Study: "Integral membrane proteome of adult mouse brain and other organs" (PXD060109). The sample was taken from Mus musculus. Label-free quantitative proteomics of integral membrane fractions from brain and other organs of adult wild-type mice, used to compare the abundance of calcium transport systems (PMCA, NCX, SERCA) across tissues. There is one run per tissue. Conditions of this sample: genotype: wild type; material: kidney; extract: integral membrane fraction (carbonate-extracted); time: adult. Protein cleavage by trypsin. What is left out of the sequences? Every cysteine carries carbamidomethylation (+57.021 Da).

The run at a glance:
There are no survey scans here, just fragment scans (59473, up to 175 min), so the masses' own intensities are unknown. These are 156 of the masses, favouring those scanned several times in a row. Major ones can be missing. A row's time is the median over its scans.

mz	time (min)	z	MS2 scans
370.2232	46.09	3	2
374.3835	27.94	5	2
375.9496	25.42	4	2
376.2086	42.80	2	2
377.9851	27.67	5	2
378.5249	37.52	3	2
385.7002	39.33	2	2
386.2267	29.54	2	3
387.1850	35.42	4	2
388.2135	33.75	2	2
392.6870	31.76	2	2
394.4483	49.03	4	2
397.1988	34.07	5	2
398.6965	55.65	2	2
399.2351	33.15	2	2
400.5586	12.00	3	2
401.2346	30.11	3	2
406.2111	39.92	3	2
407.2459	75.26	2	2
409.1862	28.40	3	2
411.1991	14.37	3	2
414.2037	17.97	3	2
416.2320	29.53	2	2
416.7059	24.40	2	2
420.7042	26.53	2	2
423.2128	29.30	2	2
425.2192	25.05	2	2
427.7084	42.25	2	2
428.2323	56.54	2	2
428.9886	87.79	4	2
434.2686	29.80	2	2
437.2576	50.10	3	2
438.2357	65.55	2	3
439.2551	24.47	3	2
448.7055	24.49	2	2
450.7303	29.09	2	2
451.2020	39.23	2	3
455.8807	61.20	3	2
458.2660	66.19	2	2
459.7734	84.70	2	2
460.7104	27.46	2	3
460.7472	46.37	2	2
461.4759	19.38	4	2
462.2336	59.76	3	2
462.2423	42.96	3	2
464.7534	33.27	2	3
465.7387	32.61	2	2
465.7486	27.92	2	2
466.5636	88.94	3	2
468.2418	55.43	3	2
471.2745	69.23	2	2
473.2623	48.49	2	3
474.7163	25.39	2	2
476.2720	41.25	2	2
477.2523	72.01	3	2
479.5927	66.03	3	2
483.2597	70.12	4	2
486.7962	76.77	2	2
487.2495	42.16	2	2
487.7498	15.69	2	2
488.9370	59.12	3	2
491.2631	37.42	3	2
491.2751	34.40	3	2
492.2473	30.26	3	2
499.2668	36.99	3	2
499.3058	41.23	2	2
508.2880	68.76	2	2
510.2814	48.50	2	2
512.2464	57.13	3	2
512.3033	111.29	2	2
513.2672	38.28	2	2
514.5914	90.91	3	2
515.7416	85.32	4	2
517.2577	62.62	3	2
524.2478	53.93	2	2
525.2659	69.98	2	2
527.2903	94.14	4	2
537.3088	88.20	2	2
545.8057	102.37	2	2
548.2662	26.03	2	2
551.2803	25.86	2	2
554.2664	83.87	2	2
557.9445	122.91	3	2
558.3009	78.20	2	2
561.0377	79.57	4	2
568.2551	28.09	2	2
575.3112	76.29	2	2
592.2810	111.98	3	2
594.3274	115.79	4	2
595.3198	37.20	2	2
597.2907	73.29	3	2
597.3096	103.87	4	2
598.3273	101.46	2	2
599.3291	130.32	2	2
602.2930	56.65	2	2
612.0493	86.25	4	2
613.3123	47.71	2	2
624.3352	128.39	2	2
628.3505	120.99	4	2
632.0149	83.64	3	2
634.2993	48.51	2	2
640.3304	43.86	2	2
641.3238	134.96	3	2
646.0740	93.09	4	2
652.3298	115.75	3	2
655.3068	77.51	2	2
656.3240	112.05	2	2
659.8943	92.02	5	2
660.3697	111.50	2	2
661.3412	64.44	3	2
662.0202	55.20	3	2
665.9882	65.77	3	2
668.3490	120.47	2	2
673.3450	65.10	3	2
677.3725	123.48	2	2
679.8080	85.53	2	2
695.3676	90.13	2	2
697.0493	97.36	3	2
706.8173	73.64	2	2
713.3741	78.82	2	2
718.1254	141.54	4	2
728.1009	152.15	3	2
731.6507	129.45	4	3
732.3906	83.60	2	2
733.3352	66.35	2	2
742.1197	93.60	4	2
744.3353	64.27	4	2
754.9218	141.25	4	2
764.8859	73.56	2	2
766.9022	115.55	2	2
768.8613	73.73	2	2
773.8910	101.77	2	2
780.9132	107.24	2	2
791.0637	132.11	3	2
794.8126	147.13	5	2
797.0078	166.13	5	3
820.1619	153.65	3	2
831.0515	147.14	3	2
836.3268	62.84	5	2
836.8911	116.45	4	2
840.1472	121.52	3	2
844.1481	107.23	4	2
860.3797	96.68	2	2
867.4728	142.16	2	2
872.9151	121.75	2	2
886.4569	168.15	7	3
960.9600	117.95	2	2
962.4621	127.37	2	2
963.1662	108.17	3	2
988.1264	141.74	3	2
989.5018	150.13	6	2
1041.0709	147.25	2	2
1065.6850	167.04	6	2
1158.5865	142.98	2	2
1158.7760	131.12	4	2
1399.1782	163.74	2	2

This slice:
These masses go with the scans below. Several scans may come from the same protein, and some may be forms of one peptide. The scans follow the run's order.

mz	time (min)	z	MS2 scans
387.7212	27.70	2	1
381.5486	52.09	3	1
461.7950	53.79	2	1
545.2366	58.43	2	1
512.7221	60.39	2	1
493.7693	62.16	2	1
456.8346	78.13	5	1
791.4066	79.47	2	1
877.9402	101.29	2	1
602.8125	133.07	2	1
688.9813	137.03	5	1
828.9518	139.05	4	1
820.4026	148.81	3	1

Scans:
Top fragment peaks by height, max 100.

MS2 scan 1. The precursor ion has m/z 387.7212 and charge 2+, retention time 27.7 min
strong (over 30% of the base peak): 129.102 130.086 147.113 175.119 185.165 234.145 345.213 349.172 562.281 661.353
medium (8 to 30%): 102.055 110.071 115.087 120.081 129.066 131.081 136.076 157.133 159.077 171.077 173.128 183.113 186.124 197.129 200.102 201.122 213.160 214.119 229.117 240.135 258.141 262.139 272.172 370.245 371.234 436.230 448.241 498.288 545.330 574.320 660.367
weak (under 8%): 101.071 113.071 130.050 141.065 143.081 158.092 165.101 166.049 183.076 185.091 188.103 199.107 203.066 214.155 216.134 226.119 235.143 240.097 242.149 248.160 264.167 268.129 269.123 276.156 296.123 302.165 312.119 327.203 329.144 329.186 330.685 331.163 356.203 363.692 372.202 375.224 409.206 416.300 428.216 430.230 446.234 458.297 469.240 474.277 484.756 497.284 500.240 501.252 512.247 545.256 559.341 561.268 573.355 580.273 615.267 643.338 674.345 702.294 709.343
Possible identities:
  IVNVDSK (confidence 0.99)
Source protein: Inward rectifier potassium channel 16 (Kcnj16, Q9Z307)
Matched peaks:
y1	147.113
y2	234.145
y3	349.172
y4	448.241
y5	562.281
y6	661.353
b2	213.160
b3	327.203
y1-H2O	129.102
y1-NH3	130.086
y2-H2O	216.134
y3-H2O	331.163
y4-H2O	430.230
y5-NH3	545.256
y6-H2O	643.338
a2	185.165
internal NVD	329.144
internal VNVD	428.216

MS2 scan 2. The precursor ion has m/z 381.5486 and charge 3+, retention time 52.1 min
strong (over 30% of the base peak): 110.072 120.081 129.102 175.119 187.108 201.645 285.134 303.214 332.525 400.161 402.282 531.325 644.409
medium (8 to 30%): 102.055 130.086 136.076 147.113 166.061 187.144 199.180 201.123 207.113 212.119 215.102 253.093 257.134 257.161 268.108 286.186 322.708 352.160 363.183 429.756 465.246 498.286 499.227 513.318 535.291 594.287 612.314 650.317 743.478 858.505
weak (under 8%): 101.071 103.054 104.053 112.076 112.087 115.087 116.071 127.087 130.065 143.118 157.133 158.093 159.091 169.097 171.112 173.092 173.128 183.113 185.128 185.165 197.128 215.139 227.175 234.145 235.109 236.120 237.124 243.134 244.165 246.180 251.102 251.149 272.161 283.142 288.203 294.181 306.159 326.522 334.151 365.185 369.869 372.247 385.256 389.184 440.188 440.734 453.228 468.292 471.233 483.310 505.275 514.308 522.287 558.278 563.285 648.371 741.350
Possible identities:
  FHDVLEVKR (confidence 0.99)
Source protein: Inward rectifier potassium channel 16 (Kcnj16, Q9Z307)
Matched peaks:
y1	175.119
y2	303.214
y3	402.282
y3++	201.645
y4	531.325
y5	644.409
y5++	322.708
y6	743.478
y7	858.505
y7++	429.756
y8++	498.286
y8+++	332.525
b2	285.134
b3	400.161
b4	499.227
b5	612.314
b6	741.350
y1-NH3	158.093
y2-NH3	286.186
y3-NH3	385.256
y4-H2O	513.318
y4-H2O++	257.161
a4	471.233
internal DV-CO	187.108
internal DV	215.102
internal LE-CO	215.139
internal LE	243.134
internal HD	253.093
internal HDV	352.160
internal HDVL	465.246
imm(E)	102.055
imm(H)	110.072
imm(R-NH3)	112.087
imm(F)	120.081

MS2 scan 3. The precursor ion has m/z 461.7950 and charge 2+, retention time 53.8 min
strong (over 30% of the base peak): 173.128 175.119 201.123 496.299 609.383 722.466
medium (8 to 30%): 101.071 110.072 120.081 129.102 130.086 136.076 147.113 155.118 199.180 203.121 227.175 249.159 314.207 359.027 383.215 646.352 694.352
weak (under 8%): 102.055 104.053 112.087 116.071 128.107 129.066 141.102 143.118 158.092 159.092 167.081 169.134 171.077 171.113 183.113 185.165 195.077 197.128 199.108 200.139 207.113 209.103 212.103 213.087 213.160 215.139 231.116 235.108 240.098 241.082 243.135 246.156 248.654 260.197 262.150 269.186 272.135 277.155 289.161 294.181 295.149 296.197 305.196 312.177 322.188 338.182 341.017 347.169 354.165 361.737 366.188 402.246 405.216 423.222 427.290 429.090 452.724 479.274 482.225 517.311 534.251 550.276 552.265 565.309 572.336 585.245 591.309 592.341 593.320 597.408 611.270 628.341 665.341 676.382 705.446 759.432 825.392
Possible identities:
  TVLIIAHR (confidence 0.50)
  TVLLIAHR (confidence 0.50)
Source protein: ATP-binding cassette sub-family B member 10, mitochondrial (Abcb10, Q9JI39) (or a close relative)
Matched peaks, taking the likeliest candidate:
y1	175.119
y2	312.177
y3	383.215
y4	496.299
y4++	248.654
y5	609.383
y5++	305.196
y6	722.466
y6++	361.737
b2	201.123
b3	314.207
b4	427.290
y1-NH3	158.092
y2-NH3	295.149
y3-NH3	366.188
y4-NH3	479.274
y6-NH3	705.446
b2-H2O	183.113
b3-H2O	296.197
a2	173.128
internal VL-CO	185.165
internal LI-CO	199.180
internal AH	209.103
internal VL	213.160
internal LI	227.175
internal IAH	322.188
imm(H)	110.072
imm(R-NH3)	112.087

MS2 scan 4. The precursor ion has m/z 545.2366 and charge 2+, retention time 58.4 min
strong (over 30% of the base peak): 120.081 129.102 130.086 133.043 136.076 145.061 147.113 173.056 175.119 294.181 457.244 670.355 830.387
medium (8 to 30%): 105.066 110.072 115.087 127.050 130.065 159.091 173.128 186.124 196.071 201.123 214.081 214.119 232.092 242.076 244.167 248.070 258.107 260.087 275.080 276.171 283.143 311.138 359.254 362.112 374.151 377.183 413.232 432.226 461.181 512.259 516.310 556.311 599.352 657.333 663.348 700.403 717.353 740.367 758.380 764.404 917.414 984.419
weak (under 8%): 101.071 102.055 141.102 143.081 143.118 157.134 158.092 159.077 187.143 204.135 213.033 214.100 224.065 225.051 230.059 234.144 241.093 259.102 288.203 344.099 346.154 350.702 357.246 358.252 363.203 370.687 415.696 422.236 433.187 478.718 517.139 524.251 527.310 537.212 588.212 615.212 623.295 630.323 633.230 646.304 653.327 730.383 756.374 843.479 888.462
Possible identities:
  DGSCNVYFK (confidence 0.99)
Source protein: Inward rectifier potassium channel 16 (Kcnj16, Q9Z307)
Matched peaks:
y1	147.113
y2	294.181
y3	457.244
y4	556.311
y5	670.355
y6	830.387
y6++	415.696
y7	917.414
b2	173.056
b3	260.087
b6	633.230
y1-H2O	129.102
y1-NH3	130.086
y2-H2O	276.171
y5-NH3	653.327
y8-H2O++	478.718
b3-H2O	242.076
b5-NH3	517.139
a2	145.061
a3	232.092
internal NV-CO	186.124
internal NV	214.119
internal SC-H2O	230.059
internal SC	248.070
internal CN	275.080
internal YF-CO	283.143
internal YF	311.138
internal SCN-H2O	344.099
internal SCN	362.112
internal CNV	374.151
internal NVY	377.183
internal SCNV	461.181
internal NVYF	524.251
internal CNVY	537.212
imm(F)	120.081
imm(C(cam))	133.043
imm(Y)	136.076
Likely co-fragmented peptide: RKAEGDTLTM(ox)EVLR, charge 3, m/z 545.62; its peaks: y1 175.119, y2 288.203, y4 516.310, b6 657.333, y5 663.348, b7 758.380

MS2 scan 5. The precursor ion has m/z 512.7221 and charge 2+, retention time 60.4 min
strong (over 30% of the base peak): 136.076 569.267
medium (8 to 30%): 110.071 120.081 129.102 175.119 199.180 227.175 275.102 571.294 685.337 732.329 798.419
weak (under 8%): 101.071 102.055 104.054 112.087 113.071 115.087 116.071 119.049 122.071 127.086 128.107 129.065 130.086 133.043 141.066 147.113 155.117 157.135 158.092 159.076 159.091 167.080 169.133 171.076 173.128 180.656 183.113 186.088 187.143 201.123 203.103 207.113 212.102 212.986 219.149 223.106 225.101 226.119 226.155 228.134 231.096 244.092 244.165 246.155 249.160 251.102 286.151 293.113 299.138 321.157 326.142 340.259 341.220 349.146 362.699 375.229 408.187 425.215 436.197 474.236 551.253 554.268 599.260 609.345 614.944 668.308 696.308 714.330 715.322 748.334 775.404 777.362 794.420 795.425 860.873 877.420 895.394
Possible identities:
  (ac)-SYYGSSYR (confidence 0.99)
Source protein: Inward rectifier potassium channel 16 (Kcnj16, Q9Z307)
Matched peaks:
y1	175.119
y3	425.215
y5	569.267
y6	732.329
y7	895.394
b2	293.113
y1-NH3	158.092
y2-NH3	321.157
y3-NH3	408.187
y5-H2O	551.253
b2-H2O	275.102
a1	102.055
internal SY-CO	223.106
internal SY	251.102
imm(R-NH3)	112.087
imm(Y)	136.076
Likely co-fragmented peptide: LLLNPGNQR, charge 2, m/z 512.80; its peaks: b2 227.175, b3 340.259, y5 571.294, y6 685.337, y7 798.419

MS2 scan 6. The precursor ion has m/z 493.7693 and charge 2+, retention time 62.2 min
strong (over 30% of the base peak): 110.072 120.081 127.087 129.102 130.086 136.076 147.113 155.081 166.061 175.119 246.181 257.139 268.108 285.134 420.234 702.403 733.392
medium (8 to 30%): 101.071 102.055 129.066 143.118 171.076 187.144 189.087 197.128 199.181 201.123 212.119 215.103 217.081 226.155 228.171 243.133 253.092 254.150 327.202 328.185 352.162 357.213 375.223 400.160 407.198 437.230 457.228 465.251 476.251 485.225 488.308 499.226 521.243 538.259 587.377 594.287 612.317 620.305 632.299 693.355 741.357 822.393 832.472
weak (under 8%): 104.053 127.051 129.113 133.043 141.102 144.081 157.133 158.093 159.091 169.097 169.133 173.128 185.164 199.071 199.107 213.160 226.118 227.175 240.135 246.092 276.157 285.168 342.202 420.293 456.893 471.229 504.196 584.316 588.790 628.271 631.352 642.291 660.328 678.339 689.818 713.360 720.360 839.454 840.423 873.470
Relative to scan 2, the neutral mass is about 156.10 Da lighter. The peaks in common include scan 2's b2, b3, b4, b5 and b6. Shifted by that mass: that scan's y2 to 147.113 (y1 here), y3 to 246.181 (y2 here), y4 to 375.223 (y3 here), y5 to 488.308 (y4 here), y6 to 587.377 (y5 here).
Possible identities:
  FHDVLEVK (confidence 0.99)
Source protein: Inward rectifier potassium channel 16 (Kcnj16, Q9Z307)
Matched peaks:
y1	147.113
y2	246.181
y3	375.223
y4	488.308
y5	587.377
y6	702.403
y7	839.454
y7++	420.234
b2	285.134
b3	400.160
b4	499.226
b5	612.317
b6	741.357
b7	840.423
y1-H2O	129.102
y1-NH3	130.086
y2-H2O	228.171
y3-H2O	357.213
a2	257.139
a5	584.316
a6	713.360
internal VL-CO	185.164
internal VL	213.160
internal DV	215.103
internal LE	243.133
internal HD	253.092
internal DVL	328.185
internal VLE	342.202
internal HDV	352.162
internal DVLE	457.228
imm(E)	102.055
imm(H)	110.072
imm(F)	120.081

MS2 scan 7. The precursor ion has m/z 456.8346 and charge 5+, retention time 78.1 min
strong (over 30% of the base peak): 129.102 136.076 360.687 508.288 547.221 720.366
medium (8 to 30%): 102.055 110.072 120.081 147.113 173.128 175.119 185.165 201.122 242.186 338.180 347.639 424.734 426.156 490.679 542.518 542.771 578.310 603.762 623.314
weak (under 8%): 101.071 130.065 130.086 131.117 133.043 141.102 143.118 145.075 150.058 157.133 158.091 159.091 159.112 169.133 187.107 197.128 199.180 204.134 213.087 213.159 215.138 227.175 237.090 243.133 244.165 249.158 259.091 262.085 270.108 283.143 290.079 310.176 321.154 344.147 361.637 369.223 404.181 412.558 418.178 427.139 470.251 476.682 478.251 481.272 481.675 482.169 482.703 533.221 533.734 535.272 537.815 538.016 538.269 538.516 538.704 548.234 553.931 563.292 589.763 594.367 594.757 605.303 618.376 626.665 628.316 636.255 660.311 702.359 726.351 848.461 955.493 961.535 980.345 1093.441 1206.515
Possible identities:
  ICEHGTHEELLLKPN(deam)GLYR (confidence 0.99)
Source protein: ATP-binding cassette sub-family B member 10, mitochondrial (Abcb10, Q9JI39)
Matched peaks:
y1	175.119
y2	338.180
y4	508.288
y5	623.314
y6	720.366
y6++	360.687
y7	848.461
y7++	424.734
y8	961.535
y8++	481.272
y9++	537.815
y10++	594.367
y16+++	626.665
b7++	418.178
b8++	482.703
b9	1093.441
b9++	547.221
b10	1206.515
b10++	603.762
b11++	660.311
y1-NH3	158.091
y2-NH3	321.154
b10-H2O++	594.757
internal LL-CO	199.180
internal PN(deam)	213.087
internal EL-CO	215.138
internal LL	227.175
internal LK	242.186
internal EL	243.133
internal EE	259.091
internal CE-CO	262.085
internal PN(deam)G	270.108
internal CE	290.079
internal CEH	427.139
imm(E)	102.055
imm(H)	110.072
imm(C(cam))	133.043
imm(Y)	136.076

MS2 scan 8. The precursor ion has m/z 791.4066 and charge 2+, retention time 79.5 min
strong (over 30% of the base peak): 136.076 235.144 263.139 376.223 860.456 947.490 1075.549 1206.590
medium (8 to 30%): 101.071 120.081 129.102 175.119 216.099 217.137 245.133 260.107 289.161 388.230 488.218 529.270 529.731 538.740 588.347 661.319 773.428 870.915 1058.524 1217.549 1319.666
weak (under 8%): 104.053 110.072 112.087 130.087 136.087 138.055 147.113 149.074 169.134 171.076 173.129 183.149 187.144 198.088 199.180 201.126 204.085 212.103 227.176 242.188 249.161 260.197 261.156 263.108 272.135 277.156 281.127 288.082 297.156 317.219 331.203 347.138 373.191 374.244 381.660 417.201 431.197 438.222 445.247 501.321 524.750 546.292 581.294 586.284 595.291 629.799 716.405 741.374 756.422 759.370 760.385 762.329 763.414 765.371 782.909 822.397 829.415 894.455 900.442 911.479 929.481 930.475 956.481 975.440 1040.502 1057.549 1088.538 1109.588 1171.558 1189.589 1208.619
Possible identities:
  VYLMQSSGQSIVNR (confidence 0.99)
Source protein: ATP-binding cassette sub-family B member 10, mitochondrial (Abcb10, Q9JI39)
Matched peaks:
y1	175.119
y2	289.161
y3	388.230
y5	588.347
y6	716.405
y7	773.428
y8	860.456
y9	947.490
y10	1075.549
y11	1206.590
y12	1319.666
b2	263.139
b3	376.223
y2-NH3	272.135
y9-H2O	929.481
y10-NH3	1058.524
y10-H2O++	529.270
a2	235.144
internal QS-H2O	198.088
internal QS	216.099
internal LM-CO	217.137
internal LM	245.133
internal YL-CO	249.161
internal MQ	260.107
internal YL	277.156
internal MQS	347.138
internal LMQ	373.191
imm(Q)	101.071
imm(M)	104.053
imm(R-NH3)	112.087
imm(Y)	136.076

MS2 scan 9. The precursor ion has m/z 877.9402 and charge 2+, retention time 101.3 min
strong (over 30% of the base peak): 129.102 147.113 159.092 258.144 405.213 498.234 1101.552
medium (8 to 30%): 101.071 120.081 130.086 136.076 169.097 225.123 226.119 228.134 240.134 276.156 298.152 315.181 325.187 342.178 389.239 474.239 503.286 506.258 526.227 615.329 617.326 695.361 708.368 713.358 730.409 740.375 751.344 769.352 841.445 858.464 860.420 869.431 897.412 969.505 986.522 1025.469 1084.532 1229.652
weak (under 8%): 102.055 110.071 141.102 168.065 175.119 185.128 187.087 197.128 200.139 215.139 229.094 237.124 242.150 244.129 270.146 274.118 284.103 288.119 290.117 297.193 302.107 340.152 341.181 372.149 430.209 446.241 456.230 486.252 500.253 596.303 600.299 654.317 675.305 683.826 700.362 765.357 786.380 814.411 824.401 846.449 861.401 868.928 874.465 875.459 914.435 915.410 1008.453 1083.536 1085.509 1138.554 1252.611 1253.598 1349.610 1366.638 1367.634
Possible identities:
  (pyro)-QLDWKDQQLNNLEK (confidence 0.99)
Source protein: Inward rectifier potassium channel 16 (Kcnj16, Q9Z307)
Matched peaks:
y1	147.113
y2	276.156
y3	389.239
y4	503.286
y5	617.326
y6	730.409
y7	858.464
y8	986.522
y9	1101.552
y10	1229.652
y10++	615.329
y11++	708.368
b2	225.123
b3	340.152
b4	526.227
b5	654.317
b6	769.352
b7	897.412
b8	1025.469
b9	1138.554
b10	1252.611
b11	1366.638
b11++	683.826
b12++	740.375
y1-H2O	129.102
y1-NH3	130.086
y2-H2O	258.144
y4-NH3	486.252
y5-NH3	600.299
y7-NH3	841.445
y8-NH3	969.505
y9-H2O	1083.536
y9-NH3	1084.532
b6-H2O	751.344
b8-NH3	1008.453
b11-NH3	1349.610
b11-NH3++	675.305
a2	197.128
a4	498.234
prec-H2O++	868.928
prec-NH3++	869.431
internal LN-CO	200.139
internal LN	228.134
internal NN	229.094
internal QL	242.150
internal KD	244.129
internal WK	315.181
internal LNN	342.178
internal DQQ	372.149
internal DWK	430.209
imm(Q)	101.071
imm(E)	102.055
imm(W)	159.092
b11 iso1	1367.634

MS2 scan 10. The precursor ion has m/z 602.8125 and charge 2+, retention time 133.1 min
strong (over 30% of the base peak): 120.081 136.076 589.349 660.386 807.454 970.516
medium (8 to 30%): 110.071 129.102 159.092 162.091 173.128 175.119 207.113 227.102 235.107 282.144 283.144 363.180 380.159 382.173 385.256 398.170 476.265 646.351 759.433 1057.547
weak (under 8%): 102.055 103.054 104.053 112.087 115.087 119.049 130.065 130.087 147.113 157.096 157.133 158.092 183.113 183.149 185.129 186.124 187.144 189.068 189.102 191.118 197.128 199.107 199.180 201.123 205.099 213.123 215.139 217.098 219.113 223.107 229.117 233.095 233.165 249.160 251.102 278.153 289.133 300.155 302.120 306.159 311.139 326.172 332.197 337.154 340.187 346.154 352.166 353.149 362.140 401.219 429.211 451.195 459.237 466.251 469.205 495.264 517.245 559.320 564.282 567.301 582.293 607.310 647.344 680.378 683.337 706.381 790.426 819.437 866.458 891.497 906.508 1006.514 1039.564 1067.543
Possible identities:
  FSYFALIGMR (confidence 0.99)
Source protein: Inward rectifier potassium channel 16 (Kcnj16, Q9Z307)
Matched peaks:
y1	175.119
y2	306.159
y3	363.180
y4	476.265
y5	589.349
y6	660.386
y7	807.454
y8	970.516
y9	1057.547
b2	235.107
b3	398.170
y1-NH3	158.092
y2-NH3	289.133
y3-NH3	346.154
y4-NH3	459.237
y7-NH3	790.426
b2-H2O	217.098
b3-H2O	380.159
a2	207.113
internal AL-CO	157.133
internal AL	185.129
internal GM	189.068
internal FA-CO	191.118
internal FA	219.113
internal SY-CO	223.107
internal SY	251.102
internal YF-CO	283.144
internal YF	311.139
internal FAL	332.197
internal YFA	382.173
internal SYFA	469.205
imm(M)	104.053
imm(R-NH3)	112.087
imm(F)	120.081
imm(Y)	136.076

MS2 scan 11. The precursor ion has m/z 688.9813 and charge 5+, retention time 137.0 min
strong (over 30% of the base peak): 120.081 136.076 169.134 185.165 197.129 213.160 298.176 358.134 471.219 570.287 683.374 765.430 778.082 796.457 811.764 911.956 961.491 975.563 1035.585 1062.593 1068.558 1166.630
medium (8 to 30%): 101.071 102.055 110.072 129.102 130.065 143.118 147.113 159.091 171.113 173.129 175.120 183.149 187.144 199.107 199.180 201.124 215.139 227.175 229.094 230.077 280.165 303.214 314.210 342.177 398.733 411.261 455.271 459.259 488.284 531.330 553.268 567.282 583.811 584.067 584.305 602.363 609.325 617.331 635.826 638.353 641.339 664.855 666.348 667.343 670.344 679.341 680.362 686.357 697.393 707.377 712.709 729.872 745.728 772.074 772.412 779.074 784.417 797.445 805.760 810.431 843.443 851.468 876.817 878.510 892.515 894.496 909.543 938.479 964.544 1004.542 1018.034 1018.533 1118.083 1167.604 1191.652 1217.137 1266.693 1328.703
Possible identities:
  LVNDQIILVTPVTIVHEIDHESPLYALDRK (confidence 0.99)
Source protein: Inward rectifier potassium channel 16 (Kcnj16, Q9Z307)
Matched peaks:
y1	147.113
y2	303.214
y4	531.330
y5	602.363
y6	765.430
y7	878.510
y8	975.563
y8++	488.284
y9	1062.593
y10	1191.652
y11	1328.703
y11++	664.855
y15++	911.956
y16++	961.491
y16+++	641.339
y17++	1018.034
y18++	1068.558
y18+++	712.709
y19++	1118.083
y19+++	745.728
y20++	1166.630
y20+++	778.082
y21++	1217.137
y21+++	811.764
y22++	1266.693
b2	213.160
b5	570.287
b6	683.374
b7	796.457
b8	909.543
y1-H2O	129.102
b5-NH3	553.268
b6-NH3	666.348
b8-NH3	892.515
a2	185.165
internal PV-CO	169.134
internal TP-CO	171.113
internal VT-CO	173.129
internal TI-CO	187.144
internal PV	197.129
internal TP	199.107
internal II-CO	199.180
internal VT	201.124
internal TI	215.139
internal II	227.175
internal ND	230.077
internal VTP-H2O	280.165
internal VTP	298.176
internal LVT	314.210
internal NDQ	358.134
internal LVTP	411.261
internal NDQI	471.219
imm(Q)	101.071
imm(E)	102.055
imm(H)	110.072
imm(Y)	136.076
y17++ iso1	1018.533

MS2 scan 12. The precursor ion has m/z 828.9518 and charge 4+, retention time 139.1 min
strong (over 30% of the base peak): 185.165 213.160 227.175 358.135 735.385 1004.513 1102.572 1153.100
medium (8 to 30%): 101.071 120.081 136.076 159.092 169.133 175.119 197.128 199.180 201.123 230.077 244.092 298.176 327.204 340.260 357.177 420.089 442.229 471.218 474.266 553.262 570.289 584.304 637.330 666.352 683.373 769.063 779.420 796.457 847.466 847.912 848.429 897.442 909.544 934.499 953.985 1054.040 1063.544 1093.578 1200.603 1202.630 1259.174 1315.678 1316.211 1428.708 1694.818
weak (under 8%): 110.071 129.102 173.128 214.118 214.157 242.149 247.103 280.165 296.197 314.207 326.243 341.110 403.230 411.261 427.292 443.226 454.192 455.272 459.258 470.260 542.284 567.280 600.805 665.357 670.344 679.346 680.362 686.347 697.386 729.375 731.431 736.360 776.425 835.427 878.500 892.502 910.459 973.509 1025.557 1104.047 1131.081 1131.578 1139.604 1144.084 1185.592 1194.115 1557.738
Relative to scan 11, the neutral mass is about 128.09 Da lighter. Recurring here: scan 11's b2, b5, b6, b7 and b8. Shifted by that mass: that scan's y2 to 175.119 (y1 here), y4 to 403.230 (y3 here), y5 to 474.266 (y4 here), y6 to 637.330 (y5 here), y8 to 847.466 (y7 here).
Possible identities:
  LVNDQIILVTPVTIVHEIDHESPLYALDR (confidence 0.99)
Source protein: Inward rectifier potassium channel 16 (Kcnj16, Q9Z307)
Matched peaks:
y1	175.119
y3	403.230
y4	474.266
y5	637.330
y7	847.466
y8	934.499
y9	1063.544
y10	1200.603
y10++	600.805
y12	1428.708
y14	1694.818
y14++	847.912
y15++	897.442
y16++	953.985
y17++	1004.513
y18++	1054.040
y19++	1102.572
y19+++	735.385
y20++	1153.100
y20+++	769.063
y21++	1202.630
y22++	1259.174
b2	213.160
b3	327.204
b4	442.229
b5	570.289
b6	683.373
b7	796.457
b8	909.544
y19-H2O++	1093.578
y20-H2O++	1144.084
y21-NH3++	1194.115
b5-NH3	553.262
b6-H2O	665.357
b6-NH3	666.352
a2	185.165
internal PV-CO	169.133
internal VT-CO	173.128
internal PV	197.128
internal II-CO	199.180
internal VT	201.123
internal VN	214.118
internal QI-CO	214.157
internal II	227.175
internal ND	230.077
internal QI	242.149
internal DQ	244.092
internal VTP-H2O	280.165
internal LVT-H2O	296.197
internal VTP	298.176
internal LVT	314.207
internal ILV	326.243
internal IIL	340.260
internal DQI	357.177
internal NDQ	358.135
internal LVTP	411.261
internal ILVT	427.292
internal DQII	470.260
internal NDQI	471.218
imm(Q)	101.071
imm(H)	110.071
imm(Y)	136.076

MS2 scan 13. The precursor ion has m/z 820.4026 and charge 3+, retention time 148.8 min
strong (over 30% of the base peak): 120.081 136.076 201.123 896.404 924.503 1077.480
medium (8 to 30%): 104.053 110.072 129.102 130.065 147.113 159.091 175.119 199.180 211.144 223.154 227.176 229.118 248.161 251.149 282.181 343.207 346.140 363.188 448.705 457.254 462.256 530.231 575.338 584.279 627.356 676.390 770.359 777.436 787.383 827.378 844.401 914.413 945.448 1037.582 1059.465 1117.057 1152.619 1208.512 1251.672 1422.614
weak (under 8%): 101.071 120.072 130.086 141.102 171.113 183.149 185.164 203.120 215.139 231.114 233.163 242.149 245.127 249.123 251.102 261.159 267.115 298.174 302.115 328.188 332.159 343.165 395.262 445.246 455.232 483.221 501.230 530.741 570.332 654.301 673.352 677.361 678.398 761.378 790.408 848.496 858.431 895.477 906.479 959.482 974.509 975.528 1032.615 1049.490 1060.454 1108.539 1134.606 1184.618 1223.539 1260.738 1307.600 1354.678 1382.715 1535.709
Possible identities:
  HIFGEWGSYMVDIFTTLVDTK (confidence 0.99)
Source protein: Inward rectifier potassium channel 16 (Kcnj16, Q9Z307)
Matched peaks:
y1	147.113
y2	248.161
y3	363.188
y4	462.256
y5	575.338
y6	676.390
y7	777.436
y8	924.503
y9	1037.582
y10	1152.619
y11	1251.672
y12	1382.715
b2	251.149
b4	455.232
b5	584.279
b6	770.359
b7	827.378
b8	914.413
b9	1077.480
b10	1208.512
b11	1307.600
b11++	654.301
b12	1422.614
b13	1535.709
y1-H2O	129.102
y1-NH3	130.086
y8-H2O	906.479
y10-H2O	1134.606
b8-H2O	896.404
b8-H2O++	448.705
b9-H2O	1059.465
b9-H2O++	530.231
a2	223.154
a9	1049.490
internal DI-CO	201.123
internal MV-CO	203.120
internal TL	215.139
internal DI	229.118
internal MV	231.114
internal IF-CO	233.163
internal FT	249.123
internal SY	251.102
internal IF	261.159
internal VDI	328.188
internal MVD	346.140
imm(M)	104.053
imm(H)	110.072
imm(F)	120.081
imm(Y)	136.076
imm(W)	159.091

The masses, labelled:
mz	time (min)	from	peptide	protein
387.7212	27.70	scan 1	IVNVDSK	Kcnj16
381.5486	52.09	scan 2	FHDVLEVKR	Kcnj16
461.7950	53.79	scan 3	TVLIIAHR (I or L uncertain)	Abcb10 (or a close relative)
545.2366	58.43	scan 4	DGSCNVYFK	Kcnj16
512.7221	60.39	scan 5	(ac)-SYYGSSYR	Kcnj16
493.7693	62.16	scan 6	FHDVLEVK	Kcnj16
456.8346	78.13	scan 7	ICEHGTHEELLLKPN(deam)GLYR	Abcb10
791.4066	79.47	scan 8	VYLMQSSGQSIVNR	Abcb10
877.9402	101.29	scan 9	(pyro)-QLDWKDQQLNNLEK	Kcnj16
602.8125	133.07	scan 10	FSYFALIGMR	Kcnj16
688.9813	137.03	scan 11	LVNDQIILVTPVTIVHEIDHESPLYALDRK	Kcnj16
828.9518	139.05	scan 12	LVNDQIILVTPVTIVHEIDHESPLYALDR	Kcnj16
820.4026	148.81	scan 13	HIFGEWGSYMVDIFTTLVDTK	Kcnj16

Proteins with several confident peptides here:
- Scans 1, 2, 4, 5, 6, 9, 10, 11, 12 and 13: 10 peptides of Inward rectifier potassium channel 16 (Kcnj16, Q9Z307). These scans cover residues 2-16, 40-69, 184-193, 240-269, 310-318 and 343-356 of its 419 residues.
- Scans 3, 7 and 8: 3 peptides of ATP-binding cassette sub-family B member 10, mitochondrial (Abcb10, Q9JI39). These scans cover residues 198-211, 649-656 and 674-692 of its 715 residues. 1 of the peptides could also come from a close relative.